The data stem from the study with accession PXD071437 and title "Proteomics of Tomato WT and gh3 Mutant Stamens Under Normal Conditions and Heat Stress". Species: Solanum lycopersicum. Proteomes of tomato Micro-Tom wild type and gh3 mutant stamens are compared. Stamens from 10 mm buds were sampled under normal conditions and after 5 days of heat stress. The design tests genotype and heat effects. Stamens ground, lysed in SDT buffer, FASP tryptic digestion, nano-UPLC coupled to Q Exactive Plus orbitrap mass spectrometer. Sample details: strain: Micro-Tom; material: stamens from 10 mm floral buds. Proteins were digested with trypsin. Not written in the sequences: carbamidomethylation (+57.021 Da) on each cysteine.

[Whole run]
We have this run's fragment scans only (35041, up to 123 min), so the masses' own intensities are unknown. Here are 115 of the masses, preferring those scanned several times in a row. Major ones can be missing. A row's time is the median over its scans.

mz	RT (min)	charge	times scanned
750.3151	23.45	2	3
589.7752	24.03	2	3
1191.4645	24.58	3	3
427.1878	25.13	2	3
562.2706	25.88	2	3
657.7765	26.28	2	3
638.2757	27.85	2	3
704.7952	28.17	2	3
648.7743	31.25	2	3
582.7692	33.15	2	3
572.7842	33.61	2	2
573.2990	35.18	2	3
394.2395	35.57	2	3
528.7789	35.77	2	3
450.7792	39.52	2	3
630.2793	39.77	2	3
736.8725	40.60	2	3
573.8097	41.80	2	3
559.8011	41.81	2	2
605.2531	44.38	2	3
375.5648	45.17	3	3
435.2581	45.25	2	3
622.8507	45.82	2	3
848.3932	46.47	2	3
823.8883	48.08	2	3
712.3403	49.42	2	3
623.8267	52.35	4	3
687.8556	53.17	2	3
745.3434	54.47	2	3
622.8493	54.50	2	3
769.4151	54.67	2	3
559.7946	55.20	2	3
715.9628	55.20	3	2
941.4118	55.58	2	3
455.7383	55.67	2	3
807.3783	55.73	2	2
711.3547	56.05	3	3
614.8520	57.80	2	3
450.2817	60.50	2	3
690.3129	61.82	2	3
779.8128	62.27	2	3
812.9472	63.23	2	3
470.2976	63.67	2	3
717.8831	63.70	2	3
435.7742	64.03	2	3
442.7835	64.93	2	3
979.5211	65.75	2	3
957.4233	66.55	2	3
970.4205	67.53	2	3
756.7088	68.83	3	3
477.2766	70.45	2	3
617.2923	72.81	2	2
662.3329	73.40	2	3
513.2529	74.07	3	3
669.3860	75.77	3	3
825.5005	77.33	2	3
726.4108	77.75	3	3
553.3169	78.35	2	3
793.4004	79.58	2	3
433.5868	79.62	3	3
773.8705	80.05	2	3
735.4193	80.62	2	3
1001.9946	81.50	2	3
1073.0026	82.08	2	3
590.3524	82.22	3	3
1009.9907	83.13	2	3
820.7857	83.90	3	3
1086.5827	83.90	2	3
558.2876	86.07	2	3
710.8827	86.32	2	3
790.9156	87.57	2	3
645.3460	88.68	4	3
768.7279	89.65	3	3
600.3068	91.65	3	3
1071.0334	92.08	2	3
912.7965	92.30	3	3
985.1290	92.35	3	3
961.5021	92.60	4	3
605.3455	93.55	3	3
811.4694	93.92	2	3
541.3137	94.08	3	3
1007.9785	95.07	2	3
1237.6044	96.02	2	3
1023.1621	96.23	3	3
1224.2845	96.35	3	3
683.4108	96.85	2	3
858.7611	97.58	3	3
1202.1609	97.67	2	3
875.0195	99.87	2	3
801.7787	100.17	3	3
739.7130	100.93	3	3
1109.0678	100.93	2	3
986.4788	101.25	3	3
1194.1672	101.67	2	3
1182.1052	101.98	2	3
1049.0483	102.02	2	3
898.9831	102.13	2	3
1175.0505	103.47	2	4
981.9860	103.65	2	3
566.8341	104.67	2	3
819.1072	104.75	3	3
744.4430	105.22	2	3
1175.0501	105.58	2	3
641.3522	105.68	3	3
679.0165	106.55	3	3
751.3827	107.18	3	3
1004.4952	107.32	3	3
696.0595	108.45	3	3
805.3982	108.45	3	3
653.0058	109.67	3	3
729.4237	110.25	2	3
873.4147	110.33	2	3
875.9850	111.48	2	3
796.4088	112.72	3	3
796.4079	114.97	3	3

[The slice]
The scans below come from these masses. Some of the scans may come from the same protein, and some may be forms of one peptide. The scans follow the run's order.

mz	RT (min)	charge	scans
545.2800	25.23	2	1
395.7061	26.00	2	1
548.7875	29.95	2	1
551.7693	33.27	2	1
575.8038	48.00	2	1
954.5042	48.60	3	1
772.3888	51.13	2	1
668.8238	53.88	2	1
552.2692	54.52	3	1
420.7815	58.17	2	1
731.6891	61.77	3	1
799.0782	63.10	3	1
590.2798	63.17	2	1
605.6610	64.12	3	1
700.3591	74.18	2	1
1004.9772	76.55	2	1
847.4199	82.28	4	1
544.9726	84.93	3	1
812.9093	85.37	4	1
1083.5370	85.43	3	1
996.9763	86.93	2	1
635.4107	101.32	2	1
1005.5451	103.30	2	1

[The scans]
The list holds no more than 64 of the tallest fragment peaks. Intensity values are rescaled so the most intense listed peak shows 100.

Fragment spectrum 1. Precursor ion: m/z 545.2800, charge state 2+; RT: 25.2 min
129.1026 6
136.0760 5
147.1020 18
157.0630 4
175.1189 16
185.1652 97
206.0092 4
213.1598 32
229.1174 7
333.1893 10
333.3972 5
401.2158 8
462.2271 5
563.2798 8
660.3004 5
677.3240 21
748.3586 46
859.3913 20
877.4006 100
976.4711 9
Assignment: LVEANTETGR
Confidence: very high, 99%
Protein: Elongation factor Ts, mitochondrial (LOC101245558, A0A3Q7H5X9)
Peak assignments: 175.1189 -> y1 | 333.1893 -> y3 | 462.2271 -> y4 | 563.2798 -> y5 | 677.3240 -> y6 | 748.3586 -> y7 | 877.4006 -> y8 | 976.4711 -> y9 | 213.1598 -> b2 | 660.3004 -> y6-NH3 | 859.3913 -> y8-H2O | 185.1652 -> a2 | 229.1174 -> int(VE)

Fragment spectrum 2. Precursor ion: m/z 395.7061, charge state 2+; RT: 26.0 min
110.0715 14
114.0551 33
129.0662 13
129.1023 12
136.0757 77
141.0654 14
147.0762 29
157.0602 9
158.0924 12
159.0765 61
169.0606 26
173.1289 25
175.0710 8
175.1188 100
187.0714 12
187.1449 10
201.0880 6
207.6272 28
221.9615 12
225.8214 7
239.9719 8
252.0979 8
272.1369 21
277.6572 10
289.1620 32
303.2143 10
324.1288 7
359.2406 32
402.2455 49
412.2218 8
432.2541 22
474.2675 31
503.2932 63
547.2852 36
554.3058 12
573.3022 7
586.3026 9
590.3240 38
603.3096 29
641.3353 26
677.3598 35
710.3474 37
Assignment: [+42.0106]-ASSTINR
Confidence: very high, 99%
Protein: B12D protein (LOC101265497, A0A3Q7F9Y0)
Peak assignments: 175.1188 -> y1 | 289.1620 -> y2 | 402.2455 -> y3 | 503.2932 -> y4 | 590.3240 -> y5 | 677.3598 -> y6 | 114.0551 -> b1 | 201.0880 -> b2 | 158.0924 -> y1-NH3 | 272.1369 -> y2-NH3 | 573.3022 -> y5-NH3

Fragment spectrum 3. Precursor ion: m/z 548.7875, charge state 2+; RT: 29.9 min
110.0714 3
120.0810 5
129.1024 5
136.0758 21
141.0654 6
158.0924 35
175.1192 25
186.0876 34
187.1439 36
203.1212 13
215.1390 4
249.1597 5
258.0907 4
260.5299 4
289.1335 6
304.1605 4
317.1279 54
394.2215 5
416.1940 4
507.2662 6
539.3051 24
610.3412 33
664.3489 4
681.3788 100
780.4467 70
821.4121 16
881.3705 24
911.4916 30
Assignment: NAMVAAGAHVR
Confidence: very high, 99%
Protein: Uncharacterized protein (LOC101264478, A0A3Q7F9J2)
Peak assignments: 175.1192 -> y1 | 539.3051 -> y5 | 610.3412 -> y6 | 681.3788 -> y7 | 780.4467 -> y8 | 911.4916 -> y9 | 186.0876 -> b2 | 317.1279 -> b3 | 416.1940 -> b4 | 394.2215 -> y3-NH3 | 664.3489 -> y7-NH3 | 158.0924 -> a2 | 289.1335 -> a3 | 110.0714 -> Imm-H

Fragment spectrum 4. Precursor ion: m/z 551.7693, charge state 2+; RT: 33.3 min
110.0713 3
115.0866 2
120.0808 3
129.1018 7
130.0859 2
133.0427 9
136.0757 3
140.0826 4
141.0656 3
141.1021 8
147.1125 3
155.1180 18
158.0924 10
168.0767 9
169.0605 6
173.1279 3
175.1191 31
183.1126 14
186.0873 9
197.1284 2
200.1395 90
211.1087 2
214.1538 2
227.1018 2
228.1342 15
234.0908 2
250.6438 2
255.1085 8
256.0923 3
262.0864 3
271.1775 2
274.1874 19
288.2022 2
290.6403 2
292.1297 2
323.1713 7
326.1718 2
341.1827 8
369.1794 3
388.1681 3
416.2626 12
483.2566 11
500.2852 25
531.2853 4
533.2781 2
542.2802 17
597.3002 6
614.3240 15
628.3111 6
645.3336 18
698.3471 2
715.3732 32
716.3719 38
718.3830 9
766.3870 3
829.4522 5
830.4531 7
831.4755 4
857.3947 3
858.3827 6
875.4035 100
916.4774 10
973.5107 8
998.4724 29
Assignment: NICTNPEVR
Confidence: very high, 99%
Protein: B12D protein (LOC101265497, A0A3Q7F9Y0)
Peak assignments: 175.1191 -> y1 | 274.1874 -> y2 | 500.2852 -> y4 | 250.6438 -> y4++ | 614.3240 -> y5 | 715.3732 -> y6 | 875.4035 -> y7 | 228.1342 -> b2 | 388.1681 -> b3 | 158.0924 -> y1-NH3 | 483.2566 -> y4-NH3 | 597.3002 -> y5-NH3 | 698.3471 -> y6-NH3 | 857.3947 -> y7-H2O | 858.3827 -> y7-NH3 | 211.1087 -> b2-NH3 | 200.1395 -> a2 | 227.1018 -> int(PE) | 234.0908 -> int(CT-CO) | 262.0864 -> int(CT) | 326.1718 -> int(PEV) | 133.0427 -> Imm-C(cam)
Probable second peptide in the scan: QGSLANDQLR [z=2] - 186.0873 -> b2 | 288.2022 -> y2 | 416.2626 -> y3 | 531.2853 -> y4 | 645.3336 -> y5 | 716.3719 -> y6 | 829.4522 -> y7 | 973.5107 -> y9

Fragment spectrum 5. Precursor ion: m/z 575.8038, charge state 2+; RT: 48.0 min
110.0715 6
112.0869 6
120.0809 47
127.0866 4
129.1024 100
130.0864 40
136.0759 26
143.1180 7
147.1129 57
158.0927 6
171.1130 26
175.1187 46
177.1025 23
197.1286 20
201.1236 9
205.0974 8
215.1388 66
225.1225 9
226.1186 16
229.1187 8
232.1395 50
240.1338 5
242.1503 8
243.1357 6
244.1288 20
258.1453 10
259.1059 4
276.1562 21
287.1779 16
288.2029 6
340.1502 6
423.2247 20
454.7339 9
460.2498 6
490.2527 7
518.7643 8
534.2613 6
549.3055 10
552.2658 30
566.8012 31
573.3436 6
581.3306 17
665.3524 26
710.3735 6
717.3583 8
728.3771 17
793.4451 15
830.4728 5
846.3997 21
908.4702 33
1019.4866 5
Assignment: ELDKIEFEK
Confidence: very high, 99%
Protein: Uncharacterized protein (LOC101264478, A0A3Q7F9J2)
Peak assignments: 147.1129 -> y1 | 276.1562 -> y2 | 423.2247 -> y3 | 552.2658 -> y4 | 665.3524 -> y5 | 793.4451 -> y6 | 908.4702 -> y7 | 454.7339 -> y7++ | 243.1357 -> b2 | 728.3771 -> b6 | 129.1024 -> y1-H2O | 130.0864 -> y1-NH3 | 258.1453 -> y2-H2O | 534.2613 -> y4-H2O | 225.1225 -> b2-H2O | 340.1502 -> b3-H2O | 581.3306 -> b5-H2O | 710.3735 -> b6-H2O | 215.1388 -> a2 | 566.8012 -> p-H2O++ | 201.1236 -> int(LD-CO) | 229.1187 -> int(LD) | 244.1288 -> int(DK) | 120.0809 -> Imm-F

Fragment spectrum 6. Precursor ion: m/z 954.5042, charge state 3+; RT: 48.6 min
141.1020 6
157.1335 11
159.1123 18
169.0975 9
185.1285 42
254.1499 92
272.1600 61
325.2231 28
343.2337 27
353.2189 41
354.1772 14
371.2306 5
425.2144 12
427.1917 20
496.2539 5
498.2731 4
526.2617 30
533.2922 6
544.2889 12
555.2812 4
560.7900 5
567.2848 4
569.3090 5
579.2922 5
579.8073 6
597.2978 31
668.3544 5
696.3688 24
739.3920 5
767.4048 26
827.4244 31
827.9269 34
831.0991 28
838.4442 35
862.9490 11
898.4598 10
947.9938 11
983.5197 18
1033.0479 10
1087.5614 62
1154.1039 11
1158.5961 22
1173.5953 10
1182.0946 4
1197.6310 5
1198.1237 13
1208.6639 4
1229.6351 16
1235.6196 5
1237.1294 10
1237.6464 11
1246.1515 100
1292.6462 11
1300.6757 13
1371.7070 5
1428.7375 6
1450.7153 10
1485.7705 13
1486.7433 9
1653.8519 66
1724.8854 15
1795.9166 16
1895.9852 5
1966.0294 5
Assignment: no peptide assigned

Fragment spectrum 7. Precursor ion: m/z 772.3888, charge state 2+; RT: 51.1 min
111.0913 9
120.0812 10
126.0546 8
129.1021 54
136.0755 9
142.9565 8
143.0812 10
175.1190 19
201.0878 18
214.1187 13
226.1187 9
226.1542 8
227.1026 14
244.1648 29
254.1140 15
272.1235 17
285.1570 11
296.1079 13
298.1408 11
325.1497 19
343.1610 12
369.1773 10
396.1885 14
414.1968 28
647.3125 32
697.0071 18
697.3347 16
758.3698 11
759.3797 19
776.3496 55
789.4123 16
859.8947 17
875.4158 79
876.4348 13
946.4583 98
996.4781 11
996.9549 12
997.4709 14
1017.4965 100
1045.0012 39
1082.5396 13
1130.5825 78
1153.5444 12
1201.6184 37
Assignment: EAAAALAAVESQQER
Confidence: very high, 99%
Protein: SH3 domain-containing protein (A0A3Q7F2D3)
Peak assignments: 175.1190 -> y1 | 647.3125 -> y5 | 776.3496 -> y6 | 875.4158 -> y7 | 946.4583 -> y8 | 1017.4965 -> y9 | 1130.5825 -> y10 | 1201.6184 -> y11 | 201.0878 -> b2 | 272.1235 -> b3 | 343.1610 -> b4 | 414.1968 -> b5 | 254.1140 -> b3-H2O | 325.1497 -> b4-H2O | 396.1885 -> b5-H2O | 143.0812 -> int(AA) | 214.1187 -> int(AAA) | 285.1570 -> int(AAAA)

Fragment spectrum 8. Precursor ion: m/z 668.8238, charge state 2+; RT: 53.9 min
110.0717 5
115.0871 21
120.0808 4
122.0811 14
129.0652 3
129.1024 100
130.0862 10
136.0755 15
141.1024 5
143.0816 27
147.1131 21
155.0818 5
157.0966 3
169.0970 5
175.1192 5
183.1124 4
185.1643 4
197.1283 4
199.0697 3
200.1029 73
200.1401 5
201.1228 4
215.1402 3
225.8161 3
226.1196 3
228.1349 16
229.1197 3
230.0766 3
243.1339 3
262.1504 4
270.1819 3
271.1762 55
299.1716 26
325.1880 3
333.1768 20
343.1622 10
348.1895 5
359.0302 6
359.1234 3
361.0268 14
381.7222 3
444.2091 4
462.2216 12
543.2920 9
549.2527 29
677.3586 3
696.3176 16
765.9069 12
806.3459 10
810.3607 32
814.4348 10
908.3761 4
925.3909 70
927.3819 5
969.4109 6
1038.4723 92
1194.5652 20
Assignment: AAGVLDNFSEGEK
Confidence: very high, 99%
Protein: B12D protein (LOC101265497, A0A3Q7F9Y0)
Peak assignments: 147.1131 -> y1 | 333.1768 -> y3 | 462.2216 -> y4 | 549.2527 -> y5 | 696.3176 -> y6 | 810.3607 -> y7 | 925.3909 -> y8 | 1038.4723 -> y9 | 1194.5652 -> y11 | 143.0816 -> b2 | 200.1029 -> b3 | 299.1716 -> b4 | 129.1024 -> y1-H2O | 130.0862 -> y1-NH3 | 444.2091 -> y4-H2O | 115.0871 -> a2 | 271.1762 -> a4 | 129.0652 -> int(AG) | 157.0966 -> int(GV) | 201.1228 -> int(LD-CO) | 228.1349 -> int(AGV) | 229.1197 -> int(LD) | 230.0766 -> int(DN) | 270.1819 -> int(GVL) | 343.1622 -> int(LDN) | 120.0808 -> Imm-F

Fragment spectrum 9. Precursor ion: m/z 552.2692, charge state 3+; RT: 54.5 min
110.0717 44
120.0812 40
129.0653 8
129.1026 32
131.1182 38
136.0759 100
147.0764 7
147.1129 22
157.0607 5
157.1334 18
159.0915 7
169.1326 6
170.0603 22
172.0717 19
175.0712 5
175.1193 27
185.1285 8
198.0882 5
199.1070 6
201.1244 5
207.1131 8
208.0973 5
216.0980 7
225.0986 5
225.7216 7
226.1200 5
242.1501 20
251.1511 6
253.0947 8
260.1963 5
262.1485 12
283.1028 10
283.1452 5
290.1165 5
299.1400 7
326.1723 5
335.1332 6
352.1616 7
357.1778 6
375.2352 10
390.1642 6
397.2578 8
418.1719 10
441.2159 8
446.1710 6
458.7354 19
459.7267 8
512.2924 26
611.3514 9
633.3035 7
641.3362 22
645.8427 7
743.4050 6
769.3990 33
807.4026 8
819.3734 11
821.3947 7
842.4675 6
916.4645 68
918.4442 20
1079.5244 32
Assignment: LQGNYYFQEHLSR
Confidence: very high, 99%
Protein: Uncharacterized protein (LOC101264478, A0A3Q7F9J2)
Peak assignments: 175.1193 -> y1 | 262.1485 -> y2 | 375.2352 -> y3 | 512.2924 -> y4 | 641.3362 -> y5 | 769.3990 -> y6 | 916.4645 -> y7 | 458.7354 -> y7++ | 1079.5244 -> y8 | 242.1501 -> b2 | 172.0717 -> int(GN) | 201.1244 -> int(LS) | 251.1511 -> int(HL) | 335.1332 -> int(GNY) | 110.0717 -> Imm-H | 120.0812 -> Imm-F | 136.0759 -> Imm-Y

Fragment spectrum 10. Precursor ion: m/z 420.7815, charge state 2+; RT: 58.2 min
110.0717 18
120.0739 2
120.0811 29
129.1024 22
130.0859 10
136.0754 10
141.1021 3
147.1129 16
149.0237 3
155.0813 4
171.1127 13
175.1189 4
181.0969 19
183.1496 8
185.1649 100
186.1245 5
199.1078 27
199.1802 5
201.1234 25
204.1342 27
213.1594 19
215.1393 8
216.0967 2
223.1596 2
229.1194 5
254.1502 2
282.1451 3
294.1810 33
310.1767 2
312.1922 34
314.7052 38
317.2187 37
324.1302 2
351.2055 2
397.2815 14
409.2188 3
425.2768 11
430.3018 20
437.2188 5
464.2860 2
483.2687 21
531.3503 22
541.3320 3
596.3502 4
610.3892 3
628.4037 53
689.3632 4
Assignment: VLPTIIGK
Confidence: very high, 99%
Protein: Uncharacterized protein (LOC101264478, A0A3Q7F9J2)
Peak assignments: 147.1129 -> y1 | 204.1342 -> y2 | 317.2187 -> y3 | 430.3018 -> y4 | 531.3503 -> y5 | 628.4037 -> y6 | 314.7052 -> y6++ | 213.1594 -> b2 | 129.1024 -> y1-H2O | 130.0859 -> y1-NH3 | 186.1245 -> y2-H2O | 610.3892 -> y6-H2O | 185.1649 -> a2 | 171.1127 -> int(IG) | 181.0969 -> int(PT-H2O) | 199.1078 -> int(PT) | 215.1393 -> int(TI) | 294.1810 -> int(LPT-H2O) | 312.1922 -> int(LPT) | 425.2768 -> int(LPTI)

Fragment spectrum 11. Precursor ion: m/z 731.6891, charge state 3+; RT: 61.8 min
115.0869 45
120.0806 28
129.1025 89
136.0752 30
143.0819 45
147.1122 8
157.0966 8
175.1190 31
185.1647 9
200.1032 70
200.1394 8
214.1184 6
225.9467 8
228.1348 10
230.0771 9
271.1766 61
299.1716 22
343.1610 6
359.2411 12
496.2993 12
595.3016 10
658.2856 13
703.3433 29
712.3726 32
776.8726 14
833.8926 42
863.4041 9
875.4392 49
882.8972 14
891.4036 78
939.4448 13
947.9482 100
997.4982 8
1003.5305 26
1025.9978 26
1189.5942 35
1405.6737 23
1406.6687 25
Against scan 8, this peptide measures about 856.41 Da heavier. Recurring here: scan 8's b2, b3 and b4. Shifted by that mass: that scan's y1 to 1003.5305 (y8 here), y3 to 1189.5942 (y10 here), y5 to 1405.6737 (y12 here).
Assignment: AAGVLDNFSEGEKYSEHALR
Confidence: very high, 99%
Protein: B12D protein (LOC101265497, A0A3Q7F9Y0)
Peak assignments: 175.1190 -> y1 | 359.2411 -> y3 | 496.2993 -> y4 | 712.3726 -> y6 | 1003.5305 -> y8 | 1189.5942 -> y10 | 595.3016 -> y10++ | 1405.6737 -> y12 | 703.3433 -> y12++ | 776.8726 -> y13++ | 833.8926 -> y14++ | 891.4036 -> y15++ | 947.9482 -> y16++ | 997.4982 -> y17++ | 1025.9978 -> y18++ | 143.0819 -> b2 | 200.1032 -> b3 | 299.1716 -> b4 | 271.1766 -> y2-NH3 | 882.8972 -> y15-NH3++ | 939.4448 -> y16-NH3++ | 115.0869 -> a2 | 129.1025 -> int(GV-CO) | 157.0966 -> int(GV) | 228.1348 -> int(AGV) | 230.0771 -> int(DN) | 343.1610 -> int(LDN) | 120.0806 -> Imm-F | 136.0752 -> Imm-Y | 1406.6687 -> y12 iso1

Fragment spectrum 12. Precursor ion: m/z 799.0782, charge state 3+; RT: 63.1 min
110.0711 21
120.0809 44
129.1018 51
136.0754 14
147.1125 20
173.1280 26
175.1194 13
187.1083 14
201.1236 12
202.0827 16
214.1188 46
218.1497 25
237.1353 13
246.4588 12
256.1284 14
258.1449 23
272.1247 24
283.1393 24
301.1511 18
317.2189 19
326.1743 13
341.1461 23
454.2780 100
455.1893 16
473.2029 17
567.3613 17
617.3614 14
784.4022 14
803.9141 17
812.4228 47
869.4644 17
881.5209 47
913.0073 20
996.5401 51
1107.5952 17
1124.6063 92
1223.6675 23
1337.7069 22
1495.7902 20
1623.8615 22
Assignment: GDVNSVSIGAGTNVQDNSLIHVAK
Confidence: very high, 99%
Protein: Uncharacterized protein (LOC101264478, A0A3Q7F9J2)
Peak assignments: 147.1125 -> y1 | 218.1497 -> y2 | 317.2189 -> y3 | 454.2780 -> y4 | 567.3613 -> y5 | 881.5209 -> y8 | 996.5401 -> y9 | 1124.6063 -> y10 | 1223.6675 -> y11 | 1337.7069 -> y12 | 1495.7902 -> y14 | 1623.8615 -> y16 | 812.4228 -> y16++ | 272.1247 -> b3 | 473.2029 -> b5 | 129.1018 -> y1-H2O | 201.1236 -> y2-NH3 | 1107.5952 -> y10-NH3 | 803.9141 -> y16-NH3++ | 455.1893 -> b5-H2O | 187.1083 -> int(SV) | 202.0827 -> int(NS) | 214.1188 -> int(VN) | 237.1353 -> int(HV) | 258.1449 -> int(SIG) | 283.1393 -> int(VNS-H2O) | 301.1511 -> int(VNS) | 110.0711 -> Imm-H

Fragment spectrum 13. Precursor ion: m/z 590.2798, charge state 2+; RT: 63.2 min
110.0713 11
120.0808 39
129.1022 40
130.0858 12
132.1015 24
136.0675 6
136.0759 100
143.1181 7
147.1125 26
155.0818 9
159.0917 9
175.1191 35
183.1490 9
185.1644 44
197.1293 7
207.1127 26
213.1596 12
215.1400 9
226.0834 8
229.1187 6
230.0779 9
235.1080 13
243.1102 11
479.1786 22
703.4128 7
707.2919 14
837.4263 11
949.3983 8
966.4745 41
Assignment: not identified

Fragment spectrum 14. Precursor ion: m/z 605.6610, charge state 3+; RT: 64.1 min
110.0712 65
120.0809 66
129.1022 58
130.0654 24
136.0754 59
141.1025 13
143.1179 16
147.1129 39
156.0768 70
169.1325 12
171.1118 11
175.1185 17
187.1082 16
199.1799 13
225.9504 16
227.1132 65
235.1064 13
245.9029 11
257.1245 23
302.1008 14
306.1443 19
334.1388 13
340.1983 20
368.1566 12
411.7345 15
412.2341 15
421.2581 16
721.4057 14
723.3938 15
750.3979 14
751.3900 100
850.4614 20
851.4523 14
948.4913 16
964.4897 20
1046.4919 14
Assignment: unassigned

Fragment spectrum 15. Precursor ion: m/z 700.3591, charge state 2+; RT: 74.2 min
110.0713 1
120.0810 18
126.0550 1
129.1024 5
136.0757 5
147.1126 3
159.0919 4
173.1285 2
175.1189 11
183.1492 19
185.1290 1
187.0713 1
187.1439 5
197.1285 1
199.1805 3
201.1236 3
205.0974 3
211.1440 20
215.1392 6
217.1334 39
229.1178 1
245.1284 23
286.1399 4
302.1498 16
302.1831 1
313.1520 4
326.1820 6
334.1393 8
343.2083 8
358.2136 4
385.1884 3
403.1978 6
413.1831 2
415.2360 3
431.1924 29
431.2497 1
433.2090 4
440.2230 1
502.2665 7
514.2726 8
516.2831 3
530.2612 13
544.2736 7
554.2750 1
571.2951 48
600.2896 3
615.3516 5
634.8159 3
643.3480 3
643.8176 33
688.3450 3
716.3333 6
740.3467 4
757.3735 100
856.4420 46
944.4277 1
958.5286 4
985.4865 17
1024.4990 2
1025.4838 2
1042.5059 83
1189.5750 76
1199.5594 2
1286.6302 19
Assignment: IPFGEVWGGNPAR
Confidence: very high, 99%
Protein: Uncharacterized protein (LOC101264478, A0A3Q7F9J2)
Peak assignments: 175.1189 -> y1 | 343.2083 -> y3 | 514.2726 -> y5 | 571.2951 -> y6 | 757.3735 -> y7 | 856.4420 -> y8 | 985.4865 -> y9 | 1042.5059 -> y10 | 1189.5750 -> y11 | 1286.6302 -> y12 | 643.8176 -> y12++ | 211.1440 -> b2 | 358.2136 -> b3 | 415.2360 -> b4 | 544.2736 -> b5 | 643.3480 -> b6 | 326.1820 -> y3-NH3 | 440.2230 -> y4-NH3 | 740.3467 -> y7-NH3 | 1024.4990 -> y10-H2O | 1025.4838 -> y10-NH3 | 634.8159 -> y12-H2O++ | 183.1492 -> a2 | 516.2831 -> a5 | 615.3516 -> a6 | 187.0713 -> int(GE) | 201.1236 -> int(EV-CO) | 205.0974 -> int(FG) | 217.1334 -> int(PF-CO) | 229.1178 -> int(EV) | 245.1284 -> int(PF) | 286.1399 -> int(GEV) | 302.1498 -> int(PFG) | 334.1393 -> int(FGE) | 431.1924 -> int(PFGE) | 433.2090 -> int(FGEV) | 530.2612 -> int(PFGEV) | 120.0810 -> Imm-F | 159.0919 -> Imm-W

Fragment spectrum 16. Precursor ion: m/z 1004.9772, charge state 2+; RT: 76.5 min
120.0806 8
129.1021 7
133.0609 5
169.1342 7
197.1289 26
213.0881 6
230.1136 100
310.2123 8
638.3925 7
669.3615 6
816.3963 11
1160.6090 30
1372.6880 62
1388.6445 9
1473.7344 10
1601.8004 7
Assignment: NKSPEIM[+15.9949]PSINGFFSNPN
Confidence: low, 60%
Runners-up: another sequence or form (low, 40%)
Protein: B12D protein (LOC101265497, A0A3Q7F9Y0), if the peptide is right
Peak assignments: 133.0609 -> y1 | 230.1136 -> y2 | 669.3615 -> b6 | 816.3963 -> b7 | 213.0881 -> y2-NH3 | 120.0806 -> Imm-F
Probable second peptide in the scan: VPVLQTPDGPVFESNAIAR [z=2] - 197.1289 -> b2 | 1160.6090 -> y11 | 1372.6880 -> y13 | 1473.7344 -> y14 | 1601.8004 -> y15

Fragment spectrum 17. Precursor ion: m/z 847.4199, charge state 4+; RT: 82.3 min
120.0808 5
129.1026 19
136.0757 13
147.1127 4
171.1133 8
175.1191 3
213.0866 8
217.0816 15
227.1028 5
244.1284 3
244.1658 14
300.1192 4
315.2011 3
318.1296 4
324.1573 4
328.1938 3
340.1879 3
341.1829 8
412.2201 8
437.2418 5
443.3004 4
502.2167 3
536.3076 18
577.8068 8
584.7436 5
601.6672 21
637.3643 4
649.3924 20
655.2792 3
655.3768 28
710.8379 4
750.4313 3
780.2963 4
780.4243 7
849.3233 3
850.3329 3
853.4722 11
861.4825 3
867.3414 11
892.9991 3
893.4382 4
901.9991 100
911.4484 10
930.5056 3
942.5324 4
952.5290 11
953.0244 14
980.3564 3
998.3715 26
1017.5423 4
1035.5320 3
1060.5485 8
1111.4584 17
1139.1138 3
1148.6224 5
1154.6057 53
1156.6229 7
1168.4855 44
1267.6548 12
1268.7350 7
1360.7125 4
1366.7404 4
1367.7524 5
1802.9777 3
Assignment: KDEEYDSMLGVSETPPELVLPDSSLPDKAPK
Confidence: very high, 99%
Protein: Uncharacterized protein (LOC101264478, A0A3Q7F9J2)
Peak assignments: 147.1127 -> y1 | 244.1658 -> y2 | 315.2011 -> y3 | 443.3004 -> y4 | 655.3768 -> y6 | 328.1938 -> y6++ | 942.5324 -> y9 | 1154.6057 -> y11 | 577.8068 -> y11++ | 1366.7404 -> y13 | 853.4722 -> y16++ | 1802.9777 -> y17 | 901.9991 -> y17++ | 601.6672 -> y17+++ | 952.5290 -> y18++ | 1060.5485 -> y20++ | 244.1284 -> b2 | 502.2167 -> b4 | 780.2963 -> b6 | 867.3414 -> b7 | 998.3715 -> b8 | 1111.4584 -> b9 | 1168.4855 -> b10 | 584.7436 -> b10++ | 129.1026 -> y1-H2O | 637.3643 -> y6-H2O | 892.9991 -> y17-H2O++ | 227.1028 -> b2-NH3 | 849.3233 -> b7-H2O | 980.3564 -> b8-H2O | 171.1133 -> int(LG) | 213.0866 -> int(PD) | 217.0816 -> int(SE) | 300.1192 -> int(PDS) | 318.1296 -> int(SET) | 324.1573 -> int(PPE) | 340.1879 -> int(PEL) | 341.1829 -> int(PDK) | 412.2201 -> int(PDKA) | 437.2418 -> int(PPEL) | 536.3076 -> int(PPELV) | 649.3924 -> int(PPELVL) | 136.0757 -> Imm-Y | 850.3329 -> b7-H2O iso1 | 953.0244 -> y18++ iso1 | 1367.7524 -> y13 iso1

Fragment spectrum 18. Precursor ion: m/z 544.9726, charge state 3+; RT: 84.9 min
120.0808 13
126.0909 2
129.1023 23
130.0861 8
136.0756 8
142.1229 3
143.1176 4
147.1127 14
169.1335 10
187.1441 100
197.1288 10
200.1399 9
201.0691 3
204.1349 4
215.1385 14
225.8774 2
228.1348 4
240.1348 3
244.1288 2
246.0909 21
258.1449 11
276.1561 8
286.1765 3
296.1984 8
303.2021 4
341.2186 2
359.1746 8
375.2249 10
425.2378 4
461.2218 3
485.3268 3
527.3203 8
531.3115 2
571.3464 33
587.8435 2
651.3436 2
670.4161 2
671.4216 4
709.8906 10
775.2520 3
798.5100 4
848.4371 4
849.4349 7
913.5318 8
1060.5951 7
Assignment: TLMNLFDKVPVVEK
Confidence: very high, 99%
Protein: Uncharacterized protein (LOC101264478, A0A3Q7F9J2)
Peak assignments: 147.1127 -> y1 | 276.1561 -> y2 | 375.2249 -> y3 | 571.3464 -> y5 | 286.1765 -> y5++ | 670.4161 -> y6 | 798.5100 -> y7 | 913.5318 -> y8 | 709.8906 -> y12++ | 215.1385 -> b2 | 129.1023 -> y1-H2O | 130.0861 -> y1-NH3 | 258.1449 -> y2-H2O | 197.1288 -> b2-H2O | 187.1441 -> a2 | 200.1399 -> int(NL-CO) | 228.1348 -> int(NL) | 244.1288 -> int(DK) | 246.0909 -> int(MN) | 296.1984 -> int(VPV) | 359.1746 -> int(LMN) | 425.2378 -> int(PVVE) | 120.0808 -> Imm-F

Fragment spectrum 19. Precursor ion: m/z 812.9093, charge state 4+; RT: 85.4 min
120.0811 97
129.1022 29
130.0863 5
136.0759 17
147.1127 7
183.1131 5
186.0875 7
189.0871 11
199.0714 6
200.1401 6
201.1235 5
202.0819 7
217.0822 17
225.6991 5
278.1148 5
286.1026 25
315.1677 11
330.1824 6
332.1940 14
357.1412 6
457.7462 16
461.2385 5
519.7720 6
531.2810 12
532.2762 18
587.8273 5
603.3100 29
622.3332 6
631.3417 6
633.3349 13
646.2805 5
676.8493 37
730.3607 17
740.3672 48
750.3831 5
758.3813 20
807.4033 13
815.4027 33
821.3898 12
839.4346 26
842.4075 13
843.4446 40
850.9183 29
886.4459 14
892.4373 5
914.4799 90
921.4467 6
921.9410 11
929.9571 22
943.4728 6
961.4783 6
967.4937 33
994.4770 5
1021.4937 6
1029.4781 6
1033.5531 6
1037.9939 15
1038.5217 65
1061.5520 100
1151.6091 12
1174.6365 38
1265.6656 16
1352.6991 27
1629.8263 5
Assignment: KLTEEEIAFISESAANYSNLAQVHAAENAK
Confidence: very high, 99%
Protein: Uncharacterized protein (LOC101264478, A0A3Q7F9J2)
Peak assignments: 147.1127 -> y1 | 332.1940 -> y3 | 461.2385 -> y4 | 532.2762 -> y5 | 603.3100 -> y6 | 740.3672 -> y7 | 839.4346 -> y8 | 967.4937 -> y9 | 1038.5217 -> y10 | 519.7720 -> y10++ | 1151.6091 -> y11 | 1265.6656 -> y12 | 633.3349 -> y12++ | 1352.6991 -> y13 | 676.8493 -> y13++ | 758.3813 -> y14++ | 1629.8263 -> y15 | 815.4027 -> y15++ | 850.9183 -> y16++ | 886.4459 -> y17++ | 929.9571 -> y18++ | 994.4770 -> y19++ | 1037.9939 -> y20++ | 730.3607 -> b6 | 843.4446 -> b7 | 914.4799 -> b8 | 457.7462 -> b8++ | 1061.5520 -> b9 | 531.2810 -> b9++ | 1174.6365 -> b10 | 587.8273 -> b10++ | 631.3417 -> b11++ | 129.1022 -> y1-H2O | 130.0863 -> y1-NH3 | 200.1401 -> y2-H2O | 201.1235 -> y2-NH3 | 315.1677 -> y3-NH3 | 1021.4937 -> y10-NH3 | 842.4075 -> y16-NH3++ | 921.4467 -> y18-NH3++ | 1029.4781 -> y20-NH3++ | 622.3332 -> b11-H2O++ | 1033.5531 -> a9 | 186.0875 -> int(AN) | 189.0871 -> int(SE-CO) | 199.0714 -> int(SE-H2O) | 202.0819 -> int(SN) | 217.0822 -> int(SE) | 278.1148 -> int(NY) | 120.0811 -> Imm-F | 136.0759 -> Imm-Y | 921.9410 -> y18-NH3++ iso1

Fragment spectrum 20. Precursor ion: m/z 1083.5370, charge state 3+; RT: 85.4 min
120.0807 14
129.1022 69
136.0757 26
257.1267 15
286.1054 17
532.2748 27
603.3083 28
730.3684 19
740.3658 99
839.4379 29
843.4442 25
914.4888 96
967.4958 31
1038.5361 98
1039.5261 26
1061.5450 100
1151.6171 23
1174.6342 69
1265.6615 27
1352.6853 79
Same neutral mass as scan 19, at another charge and at about the same time. The peaks in common include that scan's y6, y7, y8, y9, y10, y11, y12 and y13.
Assignment: KLTEEEIAFISESAANYSNLAQVHAAENAK
Confidence: high, 90%
Protein: Uncharacterized protein (LOC101264478, A0A3Q7F9J2)
Peak assignments: 532.2748 -> y5 | 603.3083 -> y6 | 740.3658 -> y7 | 839.4379 -> y8 | 967.4958 -> y9 | 1038.5361 -> y10 | 1151.6171 -> y11 | 1265.6615 -> y12 | 1352.6853 -> y13 | 730.3684 -> b6 | 843.4442 -> b7 | 914.4888 -> b8 | 1061.5450 -> b9 | 1174.6342 -> b10 | 129.1022 -> y1-H2O | 257.1267 -> int(AAN) | 120.0807 -> Imm-F | 136.0757 -> Imm-Y

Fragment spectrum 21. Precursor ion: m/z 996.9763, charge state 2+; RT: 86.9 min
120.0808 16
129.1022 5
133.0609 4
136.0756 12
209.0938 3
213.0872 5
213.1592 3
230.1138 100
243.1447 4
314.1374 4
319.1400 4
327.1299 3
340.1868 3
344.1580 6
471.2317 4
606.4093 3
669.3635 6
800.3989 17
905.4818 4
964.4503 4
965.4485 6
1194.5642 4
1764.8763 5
Assignment: NKSPEIMPSINGFFSNPN
Confidence: high, 90%
Protein: B12D protein (LOC101265497, A0A3Q7F9Y0)
Peak assignments: 133.0609 -> y1 | 230.1138 -> y2 | 344.1580 -> y3 | 243.1447 -> b2 | 669.3635 -> b6 | 800.3989 -> b7 | 213.0872 -> y2-NH3 | 327.1299 -> y3-NH3 | 314.1374 -> int(SPE) | 319.1400 -> int(NGF) | 340.1868 -> int(PEI) | 471.2317 -> int(PEIM) | 120.0808 -> Imm-F

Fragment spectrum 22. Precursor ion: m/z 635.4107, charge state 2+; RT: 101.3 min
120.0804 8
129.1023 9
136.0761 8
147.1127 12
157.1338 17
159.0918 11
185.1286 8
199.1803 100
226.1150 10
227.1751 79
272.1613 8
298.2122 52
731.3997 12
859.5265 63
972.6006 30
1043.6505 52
Assignment: ILAISALNTLLK
Confidence: high, 90%
Protein: Proteasome activator Blm10 middle HEAT repeats region domain-containing protein (A0A3Q7HIN5)
Peak assignments: 147.1127 -> y1 | 859.5265 -> y8 | 972.6006 -> y9 | 1043.6505 -> y10 | 227.1751 -> b2 | 298.2122 -> b3 | 129.1023 -> y1-H2O | 199.1803 -> a2 | 157.1338 -> int(LA-CO) | 185.1286 -> int(LA) | 272.1613 -> int(AIS)

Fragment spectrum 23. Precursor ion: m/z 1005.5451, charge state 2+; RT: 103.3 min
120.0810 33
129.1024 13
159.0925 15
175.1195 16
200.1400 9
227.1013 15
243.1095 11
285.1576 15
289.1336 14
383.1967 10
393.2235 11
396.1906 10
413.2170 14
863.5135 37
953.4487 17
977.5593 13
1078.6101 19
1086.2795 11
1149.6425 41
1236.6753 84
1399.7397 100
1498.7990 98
Assignment: LNQGVVYSATNPFLLAFR
Confidence: very high, 98%
Protein: Elongation factor Ts, mitochondrial (LOC101245558, A0A3Q7H5X9)
Peak assignments: 175.1195 -> y1 | 393.2235 -> y3 | 863.5135 -> y7 | 977.5593 -> y8 | 1078.6101 -> y9 | 1149.6425 -> y10 | 1236.6753 -> y11 | 1399.7397 -> y12 | 1498.7990 -> y13 | 413.2170 -> b4 | 396.1906 -> b4-NH3 | 200.1400 -> a2 | 243.1095 -> int(NQ) | 285.1576 -> int(QGV) | 120.0810 -> Imm-F

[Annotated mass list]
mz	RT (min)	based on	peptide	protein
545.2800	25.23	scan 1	LVEANTETGR	Elongation factor Ts, mitochondrial (A0A3Q7H5X9)
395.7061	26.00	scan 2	[+42.0106]-ASSTINR	B12D protein (A0A3Q7F9Y0)
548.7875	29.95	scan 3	NAMVAAGAHVR	Uncharacterized protein (A0A3Q7F9J2)
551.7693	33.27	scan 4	NICTNPEVR	B12D protein (A0A3Q7F9Y0)
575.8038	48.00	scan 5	ELDKIEFEK	Uncharacterized protein (A0A3Q7F9J2)
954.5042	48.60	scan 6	unknown	-
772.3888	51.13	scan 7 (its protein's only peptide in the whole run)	EAAAALAAVESQQER	SH3 domain-containing protein (A0A3Q7F2D3) (rests on one peptide)
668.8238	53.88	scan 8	AAGVLDNFSEGEK	B12D protein (A0A3Q7F9Y0)
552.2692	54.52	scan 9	LQGNYYFQEHLSR	Uncharacterized protein (A0A3Q7F9J2)
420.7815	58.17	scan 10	VLPTIIGK	Uncharacterized protein (A0A3Q7F9J2)
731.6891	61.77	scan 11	AAGVLDNFSEGEKYSEHALR	B12D protein (A0A3Q7F9Y0)
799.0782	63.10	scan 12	GDVNSVSIGAGTNVQDNSLIHVAK	Uncharacterized protein (A0A3Q7F9J2)
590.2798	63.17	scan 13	unknown	-
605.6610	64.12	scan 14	unknown	-
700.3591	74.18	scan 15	IPFGEVWGGNPAR	Uncharacterized protein (A0A3Q7F9J2)
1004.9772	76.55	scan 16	NKSPEIM[+15.9949]PSINGFFSNPN (uncertain)	B12D protein (A0A3Q7F9Y0), if the peptide is right
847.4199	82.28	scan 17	KDEEYDSMLGVSETPPELVLPDSSLPDKAPK	Uncharacterized protein (A0A3Q7F9J2)
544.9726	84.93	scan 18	TLMNLFDKVPVVEK	Uncharacterized protein (A0A3Q7F9J2)
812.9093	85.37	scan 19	KLTEEEIAFISESAANYSNLAQVHAAENAK	Uncharacterized protein (A0A3Q7F9J2)
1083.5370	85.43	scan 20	KLTEEEIAFISESAANYSNLAQVHAAENAK	Uncharacterized protein (A0A3Q7F9J2)
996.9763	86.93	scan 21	NKSPEIMPSINGFFSNPN	B12D protein (A0A3Q7F9Y0)
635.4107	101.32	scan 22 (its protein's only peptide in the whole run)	ILAISALNTLLK	Proteasome activator Blm10 middle HEAT repeats region domain-containing protein (A0A3Q7HIN5) (rests on one peptide)
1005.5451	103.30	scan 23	LNQGVVYSATNPFLLAFR	Elongation factor Ts, mitochondrial (A0A3Q7H5X9)

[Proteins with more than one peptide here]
- Scans 1 and 23: 2 peptides of Elongation factor Ts, mitochondrial (LOC101245558, A0A3Q7H5X9). These scans cover residues 202-211 and 343-360 of its 1048 residues.
- Scans 2, 4, 8, 11 and 21: 5 peptides of B12D protein (LOC101265497, A0A3Q7F9Y0). These scans cover residues 2-8, 35-43, 50-69 and 74-91 of its 91 residues. Scan 16 may belong here too.
- Scans 3, 5, 9, 10, 12, 15, 17, 18, 19 and 20: 9 peptides of Uncharacterized protein (LOC101264478, A0A3Q7F9J2). These scans cover residues 29-41, 44-57, 87-110, 117-124, 160-170, 175-187, 191-229 and 238-268 of its 270 residues.